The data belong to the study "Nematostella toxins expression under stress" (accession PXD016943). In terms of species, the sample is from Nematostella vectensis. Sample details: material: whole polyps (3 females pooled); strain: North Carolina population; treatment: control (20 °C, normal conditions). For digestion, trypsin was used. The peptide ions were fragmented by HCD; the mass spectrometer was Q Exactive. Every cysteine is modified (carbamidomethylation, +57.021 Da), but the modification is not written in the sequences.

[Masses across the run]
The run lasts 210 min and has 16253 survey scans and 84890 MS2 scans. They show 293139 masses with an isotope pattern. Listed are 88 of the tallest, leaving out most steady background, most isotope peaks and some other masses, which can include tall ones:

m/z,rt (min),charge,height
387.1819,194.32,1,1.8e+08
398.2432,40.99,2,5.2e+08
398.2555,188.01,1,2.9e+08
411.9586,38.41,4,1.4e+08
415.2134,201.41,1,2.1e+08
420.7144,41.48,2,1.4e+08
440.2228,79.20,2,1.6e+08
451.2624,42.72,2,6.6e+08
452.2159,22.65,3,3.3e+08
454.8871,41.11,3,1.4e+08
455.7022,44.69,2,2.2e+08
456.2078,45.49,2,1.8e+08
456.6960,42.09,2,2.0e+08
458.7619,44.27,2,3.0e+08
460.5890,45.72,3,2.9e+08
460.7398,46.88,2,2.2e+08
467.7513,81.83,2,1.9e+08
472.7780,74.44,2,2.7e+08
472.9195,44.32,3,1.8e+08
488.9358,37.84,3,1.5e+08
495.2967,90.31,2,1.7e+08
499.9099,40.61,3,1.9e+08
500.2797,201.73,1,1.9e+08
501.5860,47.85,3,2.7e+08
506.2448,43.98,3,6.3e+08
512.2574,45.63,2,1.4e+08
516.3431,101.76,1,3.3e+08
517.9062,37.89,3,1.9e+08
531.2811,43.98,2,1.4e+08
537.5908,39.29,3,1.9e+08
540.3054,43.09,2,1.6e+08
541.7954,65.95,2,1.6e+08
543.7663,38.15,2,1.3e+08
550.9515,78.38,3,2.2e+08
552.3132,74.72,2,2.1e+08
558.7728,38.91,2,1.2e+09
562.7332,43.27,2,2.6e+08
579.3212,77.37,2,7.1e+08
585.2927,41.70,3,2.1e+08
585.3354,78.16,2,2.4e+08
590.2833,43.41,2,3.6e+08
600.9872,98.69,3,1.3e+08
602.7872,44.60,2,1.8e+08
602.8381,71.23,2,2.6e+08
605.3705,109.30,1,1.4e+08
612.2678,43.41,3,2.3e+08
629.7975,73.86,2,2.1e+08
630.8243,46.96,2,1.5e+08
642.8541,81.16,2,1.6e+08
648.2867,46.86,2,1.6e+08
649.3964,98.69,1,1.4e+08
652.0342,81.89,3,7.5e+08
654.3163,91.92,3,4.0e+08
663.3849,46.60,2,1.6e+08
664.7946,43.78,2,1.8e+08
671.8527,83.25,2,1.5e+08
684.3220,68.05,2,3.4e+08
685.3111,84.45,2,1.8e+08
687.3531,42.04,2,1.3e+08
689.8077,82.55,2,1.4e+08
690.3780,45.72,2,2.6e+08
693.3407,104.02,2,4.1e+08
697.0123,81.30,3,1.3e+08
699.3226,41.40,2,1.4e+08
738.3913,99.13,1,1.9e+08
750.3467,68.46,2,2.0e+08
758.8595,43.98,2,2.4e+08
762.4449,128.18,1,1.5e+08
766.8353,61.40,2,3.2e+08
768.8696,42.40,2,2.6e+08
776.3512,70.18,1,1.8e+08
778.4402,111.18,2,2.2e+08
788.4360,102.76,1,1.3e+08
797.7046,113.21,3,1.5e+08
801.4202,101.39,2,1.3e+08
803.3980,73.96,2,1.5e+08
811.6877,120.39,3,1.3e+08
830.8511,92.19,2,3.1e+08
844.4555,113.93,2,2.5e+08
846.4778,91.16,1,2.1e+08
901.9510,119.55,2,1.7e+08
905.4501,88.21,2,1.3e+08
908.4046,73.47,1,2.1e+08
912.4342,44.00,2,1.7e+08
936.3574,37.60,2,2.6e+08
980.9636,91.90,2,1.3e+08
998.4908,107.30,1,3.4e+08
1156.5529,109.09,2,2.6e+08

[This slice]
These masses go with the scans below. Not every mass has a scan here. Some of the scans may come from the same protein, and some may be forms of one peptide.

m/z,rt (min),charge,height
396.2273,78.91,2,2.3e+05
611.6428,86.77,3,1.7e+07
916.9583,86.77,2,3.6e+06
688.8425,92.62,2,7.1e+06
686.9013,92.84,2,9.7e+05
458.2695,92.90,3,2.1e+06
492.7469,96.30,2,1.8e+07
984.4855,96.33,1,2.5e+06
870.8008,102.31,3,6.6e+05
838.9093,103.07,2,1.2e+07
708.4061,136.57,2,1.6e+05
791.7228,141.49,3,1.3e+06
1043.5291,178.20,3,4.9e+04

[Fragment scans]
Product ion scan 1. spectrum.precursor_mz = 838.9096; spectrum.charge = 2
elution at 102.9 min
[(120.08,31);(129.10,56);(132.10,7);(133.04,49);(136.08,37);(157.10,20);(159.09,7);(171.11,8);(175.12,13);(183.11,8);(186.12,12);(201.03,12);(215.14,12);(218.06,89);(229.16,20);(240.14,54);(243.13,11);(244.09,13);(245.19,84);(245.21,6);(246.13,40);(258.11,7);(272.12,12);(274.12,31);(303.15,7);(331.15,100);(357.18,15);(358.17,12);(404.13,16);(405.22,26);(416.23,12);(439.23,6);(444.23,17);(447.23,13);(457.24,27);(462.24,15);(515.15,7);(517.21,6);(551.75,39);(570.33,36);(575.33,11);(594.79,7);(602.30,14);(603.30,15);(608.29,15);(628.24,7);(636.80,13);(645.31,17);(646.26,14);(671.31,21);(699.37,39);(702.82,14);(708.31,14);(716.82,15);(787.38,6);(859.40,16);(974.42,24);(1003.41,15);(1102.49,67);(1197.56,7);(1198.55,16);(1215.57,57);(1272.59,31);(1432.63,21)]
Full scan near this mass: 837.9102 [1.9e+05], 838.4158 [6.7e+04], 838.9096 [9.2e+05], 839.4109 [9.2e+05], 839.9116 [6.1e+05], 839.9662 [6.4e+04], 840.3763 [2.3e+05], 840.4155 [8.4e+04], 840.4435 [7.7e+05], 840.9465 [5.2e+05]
What each peak is: 132.10 y1 +L | 245.19 y2 +L | 405.22 y3 +C | 462.24 y4 +G | 575.33 y5 +I | 157.10 b2 +VG | 272.12 b3 +D | 457.24 b5 +GK | 570.33 b6 +I | 699.37 b7 +E | 859.40 b8 +C | 974.42 b9 +D | 1102.49 b10 +Q | 551.75 b10(2+) | 1215.57 b11 +I | 608.29 b11(2+) | 1272.59 b12 +G | 636.80 b12(2+) | 1432.63 b13 +C | 716.82 b13(2+) | 444.23 y4-H2O | 1197.56 b11-H2O | 1198.55 b11-NH3 | 129.10 a2 | 171.11 IG internal | 186.12 GK internal | 215.14 IE-CO internal | 218.06 GC internal | 243.13 IE internal | 244.09 DQ internal | 246.13 CL-CO internal | 274.12 CL internal | 331.15 IGC internal | 357.18 DQI internal | 358.17 GDGK internal | 404.13 CDQ internal | 517.21 CDQI internal | 133.04 immonium C(cam)
What it could be: {"VGDGKIECDQIGCLL": "99%"}
Source protein: EF-hand domain-containing protein (NEMVEDRAFT_v1g177611, A7RGK2)

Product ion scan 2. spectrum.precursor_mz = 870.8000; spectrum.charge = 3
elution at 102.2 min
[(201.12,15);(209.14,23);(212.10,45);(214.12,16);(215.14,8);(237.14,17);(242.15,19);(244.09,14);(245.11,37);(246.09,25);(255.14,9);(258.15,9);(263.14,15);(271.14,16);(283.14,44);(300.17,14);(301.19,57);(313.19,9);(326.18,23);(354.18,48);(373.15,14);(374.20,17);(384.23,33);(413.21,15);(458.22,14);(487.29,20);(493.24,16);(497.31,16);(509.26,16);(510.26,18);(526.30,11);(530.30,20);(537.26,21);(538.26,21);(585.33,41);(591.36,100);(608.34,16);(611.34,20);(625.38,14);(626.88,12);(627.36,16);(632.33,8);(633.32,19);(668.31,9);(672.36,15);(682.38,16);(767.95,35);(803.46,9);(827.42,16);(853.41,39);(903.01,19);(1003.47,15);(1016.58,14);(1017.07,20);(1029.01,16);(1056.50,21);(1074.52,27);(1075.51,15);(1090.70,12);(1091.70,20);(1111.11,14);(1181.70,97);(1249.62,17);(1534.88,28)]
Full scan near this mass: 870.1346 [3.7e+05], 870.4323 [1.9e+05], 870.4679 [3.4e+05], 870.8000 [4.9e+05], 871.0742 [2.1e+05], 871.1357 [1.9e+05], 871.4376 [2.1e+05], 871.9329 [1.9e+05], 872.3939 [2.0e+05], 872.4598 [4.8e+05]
What each peak is: 1181.70 y14 | 591.36 y14(2+) | 626.88 y15(2+) +A | 1534.88 y19 | 767.95 y19(2+) | 803.46 y20(2+) +A | 903.01 y23(2+) +GAA | 1016.58 y26(2+) +GGL | 258.15 b3 +LGS | 1003.47 b12 | 1074.52 b13 +A | 1056.50 b13-H2O | 212.10 PGG internal | 214.12 AAA internal | 242.15 LGA internal | 246.09 GMG internal | 271.14 GAAA internal | 283.14 APGG internal | 313.19 LGAA internal | 354.18 PGGAA internal | 1017.07 y26(2+) M+1
What it could be: {"LGSMGMGGLGAAAPGGAAPGGGAGGLLGGLKK via the M+2 peak": "60%"}
Source protein: Obscurin (obscurin, I2G9D9), if the peptide is right

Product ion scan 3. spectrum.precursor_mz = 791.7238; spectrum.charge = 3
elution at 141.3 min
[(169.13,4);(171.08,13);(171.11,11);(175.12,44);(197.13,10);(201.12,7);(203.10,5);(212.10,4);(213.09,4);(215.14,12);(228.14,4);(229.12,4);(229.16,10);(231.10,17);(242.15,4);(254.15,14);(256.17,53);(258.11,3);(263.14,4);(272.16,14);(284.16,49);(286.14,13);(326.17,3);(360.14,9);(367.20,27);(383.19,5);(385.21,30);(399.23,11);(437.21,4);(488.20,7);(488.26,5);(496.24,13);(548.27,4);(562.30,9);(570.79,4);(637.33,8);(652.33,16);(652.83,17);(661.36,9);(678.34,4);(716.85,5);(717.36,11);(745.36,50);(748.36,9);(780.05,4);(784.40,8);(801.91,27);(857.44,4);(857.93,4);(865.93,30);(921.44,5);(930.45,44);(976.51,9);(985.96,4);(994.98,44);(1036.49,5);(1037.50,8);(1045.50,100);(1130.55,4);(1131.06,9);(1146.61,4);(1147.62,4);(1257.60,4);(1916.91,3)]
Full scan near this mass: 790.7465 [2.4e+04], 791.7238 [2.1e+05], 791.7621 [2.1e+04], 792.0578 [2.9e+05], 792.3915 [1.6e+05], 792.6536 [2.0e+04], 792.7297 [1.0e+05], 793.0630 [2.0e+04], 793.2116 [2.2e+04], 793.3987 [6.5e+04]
What each peak is: 175.12 y1 +R | 437.21 y3 +FD | 637.33 y5 +SL | 784.40 y6 +F | 570.79 y9(2+) +REA | 652.33 y10(2+) +Y | 716.85 y11(2+) +E | 745.36 y12(2+) +G | 801.91 y13(2+) +I | 865.93 y14(2+) +Q | 930.45 y15(2+) +E | 994.98 y16(2+) +E | 1045.50 y17(2+) +T | 1130.55 y19(2+) +GL | 171.08 b2 +[+42.0106]-AG | 284.16 b3 +L | 385.21 b4 +T | 921.44 y15-H2O(2+) | 985.96 y16-H2O(2+) | 1036.49 y17-H2O(2+) | 367.20 b4-H2O | 496.24 b5-H2O | 256.17 a3 | 171.11 GL internal | 197.13 LT-H2O internal | 201.12 SL internal | 203.10 TE-CO internal | 213.09 TE-H2O internal | 215.14 LT internal | 231.10 TE internal | 242.15 QI internal | 254.15 GLT-H2O internal | 258.11 EQ internal | 272.16 GLT internal | 360.14 TEE internal | 488.20 TEEQ internal | 652.83 y10(2+) M+1
What it could be: {"[+42.0106]-AGLTEEQIGEYREAFSLFDR": "99%"}
Source protein: EF-hand domain-containing protein (NEMVEDRAFT_v1g177611, A7RGK2)

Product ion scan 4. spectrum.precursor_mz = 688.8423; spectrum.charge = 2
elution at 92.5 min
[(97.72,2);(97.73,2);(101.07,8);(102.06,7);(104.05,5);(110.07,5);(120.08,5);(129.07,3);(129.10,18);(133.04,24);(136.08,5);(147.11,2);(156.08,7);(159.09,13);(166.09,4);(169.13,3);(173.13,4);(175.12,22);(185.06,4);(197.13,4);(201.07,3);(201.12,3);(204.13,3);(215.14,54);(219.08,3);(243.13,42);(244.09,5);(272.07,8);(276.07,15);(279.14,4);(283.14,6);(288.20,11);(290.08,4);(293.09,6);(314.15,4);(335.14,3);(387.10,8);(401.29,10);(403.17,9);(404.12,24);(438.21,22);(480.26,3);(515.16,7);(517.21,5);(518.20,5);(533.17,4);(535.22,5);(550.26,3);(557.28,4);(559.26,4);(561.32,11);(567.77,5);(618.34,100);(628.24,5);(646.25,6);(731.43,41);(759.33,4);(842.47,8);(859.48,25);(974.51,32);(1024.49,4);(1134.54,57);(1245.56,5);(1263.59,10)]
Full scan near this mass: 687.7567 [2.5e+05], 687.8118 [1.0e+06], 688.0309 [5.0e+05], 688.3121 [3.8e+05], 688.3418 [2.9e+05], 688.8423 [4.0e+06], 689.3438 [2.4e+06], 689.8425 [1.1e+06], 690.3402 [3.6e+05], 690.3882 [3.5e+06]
What each peak is: 175.12 y1 +R | 288.20 y2 +L | 401.29 y3 +L | 561.32 y4 +C | 618.34 y5 +G | 731.43 y6 +I | 859.48 y7 +Q | 974.51 y8 +D | 1134.54 y9 +C | 567.77 y9(2+) | 1263.59 y10 +E | 243.13 b2 +IE | 403.17 b3 +C | 518.20 b4 +D | 646.25 b5 +Q | 759.33 b6 +I | 559.26 y9-NH3(2+) | 628.24 b5-H2O | 215.14 a2 | 244.09 DQ internal | 272.07 EC-H2O internal | 276.07 CD internal | 290.08 EC internal | 404.12 CDQ internal | 517.21 CDQI internal | 533.17 ECDQ internal | 101.07 immonium Q | 102.06 immonium E | 133.04 immonium C(cam)
What it could be: {"IECDQIGCLLR": "99%"}
Source protein: EF-hand domain-containing protein (NEMVEDRAFT_v1g177611, A7RGK2)

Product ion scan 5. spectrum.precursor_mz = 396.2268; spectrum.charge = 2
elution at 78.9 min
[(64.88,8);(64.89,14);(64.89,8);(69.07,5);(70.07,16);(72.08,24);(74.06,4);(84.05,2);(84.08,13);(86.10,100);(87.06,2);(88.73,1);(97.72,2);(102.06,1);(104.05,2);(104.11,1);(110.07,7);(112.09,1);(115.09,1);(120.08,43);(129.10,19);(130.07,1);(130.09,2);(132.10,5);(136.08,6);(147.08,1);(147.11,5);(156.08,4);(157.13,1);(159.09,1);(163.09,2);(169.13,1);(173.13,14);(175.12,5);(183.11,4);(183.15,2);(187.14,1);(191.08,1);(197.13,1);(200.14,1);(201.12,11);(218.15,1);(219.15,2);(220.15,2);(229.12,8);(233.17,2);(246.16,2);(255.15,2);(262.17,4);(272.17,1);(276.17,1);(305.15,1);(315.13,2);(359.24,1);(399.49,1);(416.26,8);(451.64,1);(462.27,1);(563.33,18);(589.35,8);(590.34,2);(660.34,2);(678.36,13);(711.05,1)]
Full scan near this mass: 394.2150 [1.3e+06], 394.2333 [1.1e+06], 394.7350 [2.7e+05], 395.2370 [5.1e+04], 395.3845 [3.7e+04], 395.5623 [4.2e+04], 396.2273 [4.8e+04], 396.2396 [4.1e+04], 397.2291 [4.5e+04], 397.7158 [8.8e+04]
What each peak is: 175.12 y1 +R | 246.16 y2 +A | 359.24 y3 +L | 416.26 y4 +G | 563.33 y5 +F | 678.36 y6 +D | 229.12 b2 +ID | 660.34 y6-H2O | 201.12 a2 | 86.10 immonium L/I | 112.09 immonium R-NH3 | 120.08 immonium F
What it could be: {"IDFGLAR": "65%", "LDFGLAR": "35%"}
The I/L forms fit the peaks equally well.
Source protein: Obscurin (obscurin, I2G9D9)

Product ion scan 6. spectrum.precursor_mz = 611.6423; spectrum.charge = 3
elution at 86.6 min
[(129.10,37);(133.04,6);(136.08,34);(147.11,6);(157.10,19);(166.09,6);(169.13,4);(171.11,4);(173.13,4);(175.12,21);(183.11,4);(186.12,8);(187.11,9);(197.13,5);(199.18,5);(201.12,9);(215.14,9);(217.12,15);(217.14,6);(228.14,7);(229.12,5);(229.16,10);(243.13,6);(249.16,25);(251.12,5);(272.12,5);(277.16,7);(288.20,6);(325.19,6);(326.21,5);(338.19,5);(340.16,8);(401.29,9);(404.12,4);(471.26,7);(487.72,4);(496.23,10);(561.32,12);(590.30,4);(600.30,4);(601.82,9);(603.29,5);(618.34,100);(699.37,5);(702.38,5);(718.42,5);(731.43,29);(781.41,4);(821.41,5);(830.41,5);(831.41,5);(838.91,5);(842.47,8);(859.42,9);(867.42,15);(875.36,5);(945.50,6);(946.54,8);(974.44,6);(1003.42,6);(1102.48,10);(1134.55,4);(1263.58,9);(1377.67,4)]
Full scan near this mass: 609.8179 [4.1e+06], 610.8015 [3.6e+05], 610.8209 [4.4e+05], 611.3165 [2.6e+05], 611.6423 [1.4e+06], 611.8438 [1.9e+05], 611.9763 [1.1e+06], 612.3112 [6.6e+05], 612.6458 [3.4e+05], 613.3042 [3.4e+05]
Against scan 1, the neutral mass is about 156.10 Da heavier. Recurring here: scan 1's b2, b3, b7 and b10. Shifted by that mass: that scan's y1 to 288.20 (y2 here), y2 to 401.29 (y3 here), y3 to 561.32 (y4 here), y4 to 618.34 (y5 here), y5 to 731.43 (y6 here).
What each peak is: 175.12 y1 +R | 288.20 y2 +L | 401.29 y3 +L | 561.32 y4 +C | 618.34 y5 +G | 731.43 y6 +I | 1134.55 y9 +CDQ | 1263.58 y10 +E | 838.91 y14(2+) | 867.42 y15(2+) +G | 157.10 b2 +VG | 272.12 b3 +D | 699.37 b7 | 487.72 b9(2+) +CD | 1102.48 b10 +Q | 830.41 y14-NH3(2+) | 277.16 b6-NH3(2+) | 129.10 a2 | 171.11 IG internal | 186.12 GK internal | 215.14 IE-CO internal | 243.13 IE internal | 404.12 CDQ internal | 133.04 immonium C(cam)
What it could be: {"VGDGKIECDQIGCLLR": "99%"}
Source protein: EF-hand domain-containing protein (NEMVEDRAFT_v1g177611, A7RGK2)

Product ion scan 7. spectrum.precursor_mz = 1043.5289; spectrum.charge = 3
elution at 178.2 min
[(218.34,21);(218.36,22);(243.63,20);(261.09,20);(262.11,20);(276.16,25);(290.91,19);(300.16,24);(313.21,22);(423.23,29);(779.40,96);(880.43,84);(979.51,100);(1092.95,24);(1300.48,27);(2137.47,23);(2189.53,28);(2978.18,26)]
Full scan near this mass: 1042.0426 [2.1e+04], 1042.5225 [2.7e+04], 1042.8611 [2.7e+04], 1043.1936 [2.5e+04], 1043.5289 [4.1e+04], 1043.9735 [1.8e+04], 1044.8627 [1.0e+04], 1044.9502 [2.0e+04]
What each peak is: 276.16 y2 +EK | 423.23 y3 +F | 779.40 y7 | 880.43 y8 +T | 979.51 y9 +V | 300.16 b3 +LAD | 261.09 EM internal
What it could be: {"LADAFETPSQQEMILVMELVTGGELFEK via the M+3 peak": "60%"}
Source protein: Obscurin (obscurin, I2G9D9), if the peptide is right

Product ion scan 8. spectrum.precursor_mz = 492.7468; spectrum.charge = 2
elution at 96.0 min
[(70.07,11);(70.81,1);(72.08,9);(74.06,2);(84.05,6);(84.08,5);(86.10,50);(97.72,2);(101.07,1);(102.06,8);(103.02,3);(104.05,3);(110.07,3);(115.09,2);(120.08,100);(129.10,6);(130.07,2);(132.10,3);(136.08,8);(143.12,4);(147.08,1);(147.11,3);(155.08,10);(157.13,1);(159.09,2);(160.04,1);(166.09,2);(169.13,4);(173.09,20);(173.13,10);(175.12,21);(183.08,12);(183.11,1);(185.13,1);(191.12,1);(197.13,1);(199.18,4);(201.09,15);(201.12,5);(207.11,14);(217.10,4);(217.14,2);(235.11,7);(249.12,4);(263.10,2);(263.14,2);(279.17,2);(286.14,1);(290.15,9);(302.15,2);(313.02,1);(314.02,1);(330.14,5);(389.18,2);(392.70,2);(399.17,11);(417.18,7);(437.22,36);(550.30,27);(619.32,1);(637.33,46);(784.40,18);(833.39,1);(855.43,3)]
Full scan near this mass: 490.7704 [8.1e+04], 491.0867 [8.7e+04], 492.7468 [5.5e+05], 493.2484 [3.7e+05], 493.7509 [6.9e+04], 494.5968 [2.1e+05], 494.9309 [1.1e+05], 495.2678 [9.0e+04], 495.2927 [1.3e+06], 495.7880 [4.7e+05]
Against scan 3, this peptide measures about 1388.67 Da lighter. Recurring here: scan 3's y1, y3, y5 and y6.
What each peak is: 175.12 y1 +R | 290.15 y2 +D | 437.22 y3 +F | 550.30 y4 +L | 637.33 y5 +S | 784.40 y6 +F | 392.70 y6(2+) | 201.09 b2 +EA | 619.32 y5-H2O | 183.08 b2-H2O | 330.14 b3-H2O | 417.18 b4-H2O | 102.06 a1 | 173.09 a2 | 173.13 SL-CO internal | 183.11 SL-H2O internal | 201.12 SL internal | 207.11 FS-CO internal | 217.10 FS-H2O internal | 235.11 FS internal | 263.10 FD internal | 84.05 immonium E-H2O | 86.10 immonium L/I | 120.08 immonium F
What it could be: {"EAFSLFDR": "99%"}
Source protein: EF-hand domain-containing protein (NEMVEDRAFT_v1g177611, A7RGK2)

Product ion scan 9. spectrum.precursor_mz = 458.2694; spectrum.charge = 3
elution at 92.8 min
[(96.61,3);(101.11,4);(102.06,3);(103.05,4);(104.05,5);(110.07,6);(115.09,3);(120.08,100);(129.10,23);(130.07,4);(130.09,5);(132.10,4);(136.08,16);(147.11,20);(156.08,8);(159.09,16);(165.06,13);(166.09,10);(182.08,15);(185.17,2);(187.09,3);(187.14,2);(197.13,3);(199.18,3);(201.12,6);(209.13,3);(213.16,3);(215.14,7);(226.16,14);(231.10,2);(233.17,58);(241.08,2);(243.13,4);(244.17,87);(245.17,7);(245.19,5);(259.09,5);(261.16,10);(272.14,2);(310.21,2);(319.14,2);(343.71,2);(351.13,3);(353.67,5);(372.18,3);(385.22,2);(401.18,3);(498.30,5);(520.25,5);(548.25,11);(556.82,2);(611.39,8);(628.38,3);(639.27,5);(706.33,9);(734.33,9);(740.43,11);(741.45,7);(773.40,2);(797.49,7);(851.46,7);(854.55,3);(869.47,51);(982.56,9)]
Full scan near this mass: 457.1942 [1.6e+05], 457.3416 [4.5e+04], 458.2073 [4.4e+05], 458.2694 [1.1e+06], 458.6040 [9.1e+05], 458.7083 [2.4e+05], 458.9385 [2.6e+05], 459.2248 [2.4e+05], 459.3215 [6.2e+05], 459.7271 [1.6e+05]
What each peak is: 147.11 y1 +K | 244.17 y2 +P | 628.38 y5 +IRD | 854.55 y7 +LL | 556.82 y9(2+) +EE | 261.16 b2 +FI | 129.10 y1-H2O | 130.09 y1-NH3 | 226.16 y2-H2O | 233.17 a2 | 215.14 IE-CO internal | 231.10 EE-CO internal | 241.08 EE-H2O internal | 243.13 IE internal | 259.09 EE internal | 272.14 RD internal | 372.18 IEE internal | 385.22 IRD internal | 498.30 LIRD internal | 101.11 immonium K | 102.06 immonium E | 120.08 immonium F
What it could be: {"FIEELLIRDPK": "99%"}
Source protein: Obscurin (obscurin, I2G9D9)

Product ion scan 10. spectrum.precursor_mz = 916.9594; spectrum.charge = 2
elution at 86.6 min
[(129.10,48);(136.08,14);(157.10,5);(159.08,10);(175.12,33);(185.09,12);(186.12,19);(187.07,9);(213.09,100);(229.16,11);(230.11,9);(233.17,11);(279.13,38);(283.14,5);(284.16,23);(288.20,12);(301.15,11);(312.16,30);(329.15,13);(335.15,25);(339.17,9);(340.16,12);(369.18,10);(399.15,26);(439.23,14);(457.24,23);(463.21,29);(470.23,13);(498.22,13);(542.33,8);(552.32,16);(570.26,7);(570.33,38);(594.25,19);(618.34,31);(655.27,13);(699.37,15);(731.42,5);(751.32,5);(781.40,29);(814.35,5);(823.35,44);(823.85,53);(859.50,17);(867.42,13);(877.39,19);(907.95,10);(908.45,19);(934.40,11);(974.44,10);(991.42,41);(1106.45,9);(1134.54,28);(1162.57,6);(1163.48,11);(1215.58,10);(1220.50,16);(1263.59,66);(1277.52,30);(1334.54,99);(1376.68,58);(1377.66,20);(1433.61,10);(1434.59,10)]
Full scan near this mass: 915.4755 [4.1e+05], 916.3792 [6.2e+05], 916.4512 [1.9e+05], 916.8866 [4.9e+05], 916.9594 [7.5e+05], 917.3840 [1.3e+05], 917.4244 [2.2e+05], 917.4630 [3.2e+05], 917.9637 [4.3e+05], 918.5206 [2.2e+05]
The same neutral mass as scan 6, at another charge and at about the same time. The peaks in common include that scan's b7, y1, y2, y5, y6, y9, y10 and y15(2+).
What each peak is: 175.12 y1 +R | 288.20 y2 +L | 618.34 y5 +GCL | 731.42 y6 +I | 1134.54 y9 +CDQ | 1263.59 y10 +E | 1376.68 y11 +I | 781.40 y13(2+) +GK | 867.42 y15(2+) +GD | 157.10 b2 +VG | 329.15 b4 +DG | 457.24 b5 +K | 570.33 b6 +I | 699.37 b7 +E | 974.44 b9 +CD | 1215.58 b11 +QI | 439.23 b5-H2O | 552.32 b6-H2O | 129.10 a2 | 301.15 a4 | 542.33 a6 | 907.95 parent-H2O(2+) | 908.45 parent-NH3(2+)
What it could be: {"VGDGKIECDQIGCLLR": "99%"}
Source protein: EF-hand domain-containing protein (NEMVEDRAFT_v1g177611, A7RGK2)

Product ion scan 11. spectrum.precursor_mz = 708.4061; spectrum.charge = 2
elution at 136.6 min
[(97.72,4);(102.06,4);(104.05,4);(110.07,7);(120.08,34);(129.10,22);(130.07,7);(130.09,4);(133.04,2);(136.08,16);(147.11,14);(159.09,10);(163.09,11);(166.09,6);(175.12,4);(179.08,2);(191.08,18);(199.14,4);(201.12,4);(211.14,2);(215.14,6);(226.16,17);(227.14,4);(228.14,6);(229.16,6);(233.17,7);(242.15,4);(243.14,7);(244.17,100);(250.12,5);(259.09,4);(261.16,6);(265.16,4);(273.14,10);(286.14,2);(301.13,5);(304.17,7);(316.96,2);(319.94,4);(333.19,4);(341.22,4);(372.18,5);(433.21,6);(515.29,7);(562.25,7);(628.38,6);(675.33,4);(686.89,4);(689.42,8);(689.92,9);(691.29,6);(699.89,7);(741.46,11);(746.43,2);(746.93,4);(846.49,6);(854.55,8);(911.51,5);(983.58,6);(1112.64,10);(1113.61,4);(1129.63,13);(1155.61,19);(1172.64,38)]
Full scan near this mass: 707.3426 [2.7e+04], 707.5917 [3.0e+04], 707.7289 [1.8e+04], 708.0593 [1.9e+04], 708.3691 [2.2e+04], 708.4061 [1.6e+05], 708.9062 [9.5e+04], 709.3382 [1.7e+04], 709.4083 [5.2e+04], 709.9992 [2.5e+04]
Relative to scan 9, the neutral mass is about 43.01 Da heavier. Shared peaks include scan 9's y1, y2, y5 and y7. Moved by the same mass: that scan's b2 to 304.17.
What each peak is: 147.11 y1 +K | 244.17 y2 +P | 515.29 y4 +RD | 628.38 y5 +I | 741.46 y6 +L | 854.55 y7 +L | 1112.64 y9 +EE | 191.08 b1 +[+43.0058]-F | 304.17 b2 +I | 433.21 b3 +E | 562.25 b4 +E | 675.33 b5 +L | 1172.64 b9 | 129.10 y1-H2O | 130.09 y1-NH3 | 226.16 y2-H2O | 227.14 y2-NH3 | 1155.61 b9-NH3 | 163.09 a1 | 699.89 parent-NH3(2+) | 215.14 IE-CO internal | 243.14 IE internal | 259.09 EE internal | 372.18 IEE internal | 102.06 immonium E | 120.08 immonium F
What it could be: {"[+43.0058]-FIEELLIRDPK": "90%"}
Source protein: Obscurin (obscurin, I2G9D9)

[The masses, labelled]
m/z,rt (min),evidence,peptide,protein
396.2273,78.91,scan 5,IDFGLAR (I or L uncertain),obscurin
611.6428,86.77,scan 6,VGDGKIECDQIGCLLR,EF-hand domain-containing protein (A7RGK2)
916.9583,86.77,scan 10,VGDGKIECDQIGCLLR,EF-hand domain-containing protein (A7RGK2)
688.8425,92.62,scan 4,IECDQIGCLLR,EF-hand domain-containing protein (A7RGK2)
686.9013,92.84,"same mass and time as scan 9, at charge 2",FIEELLIRDPK,obscurin
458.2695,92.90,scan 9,FIEELLIRDPK,obscurin
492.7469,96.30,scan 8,EAFSLFDR,EF-hand domain-containing protein (A7RGK2)
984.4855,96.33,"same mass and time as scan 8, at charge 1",EAFSLFDR,EF-hand domain-containing protein (A7RGK2)
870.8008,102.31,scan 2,LGSMGMGGLGAAAPGGAAPGGGAGGLLGGLKK via the M+2 peak (uncertain),"obscurin, if the peptide is right"
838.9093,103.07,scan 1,VGDGKIECDQIGCLL,EF-hand domain-containing protein (A7RGK2)
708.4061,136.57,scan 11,[+43.0058]-FIEELLIRDPK,obscurin
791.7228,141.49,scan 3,[+42.0106]-AGLTEEQIGEYREAFSLFDR,EF-hand domain-containing protein (A7RGK2)
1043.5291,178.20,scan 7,LADAFETPSQQEMILVMELVTGGELFEK via the M+3 peak (uncertain),"obscurin, if the peptide is right"

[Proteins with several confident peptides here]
- Scans 1, 3, 4, 6, 8 and 10: 5 peptides of EF-hand domain-containing protein (NEMVEDRAFT_v1g177611, A7RGK2). These scans cover residues 2-37 of its 149 residues.
- Scans 5, 9 and 11: 2 peptides of Obscurin (obscurin, I2G9D9). These scans cover residues 42-52 and 415-421 of its 587 residues. Scans 2 and 7 may belong here too.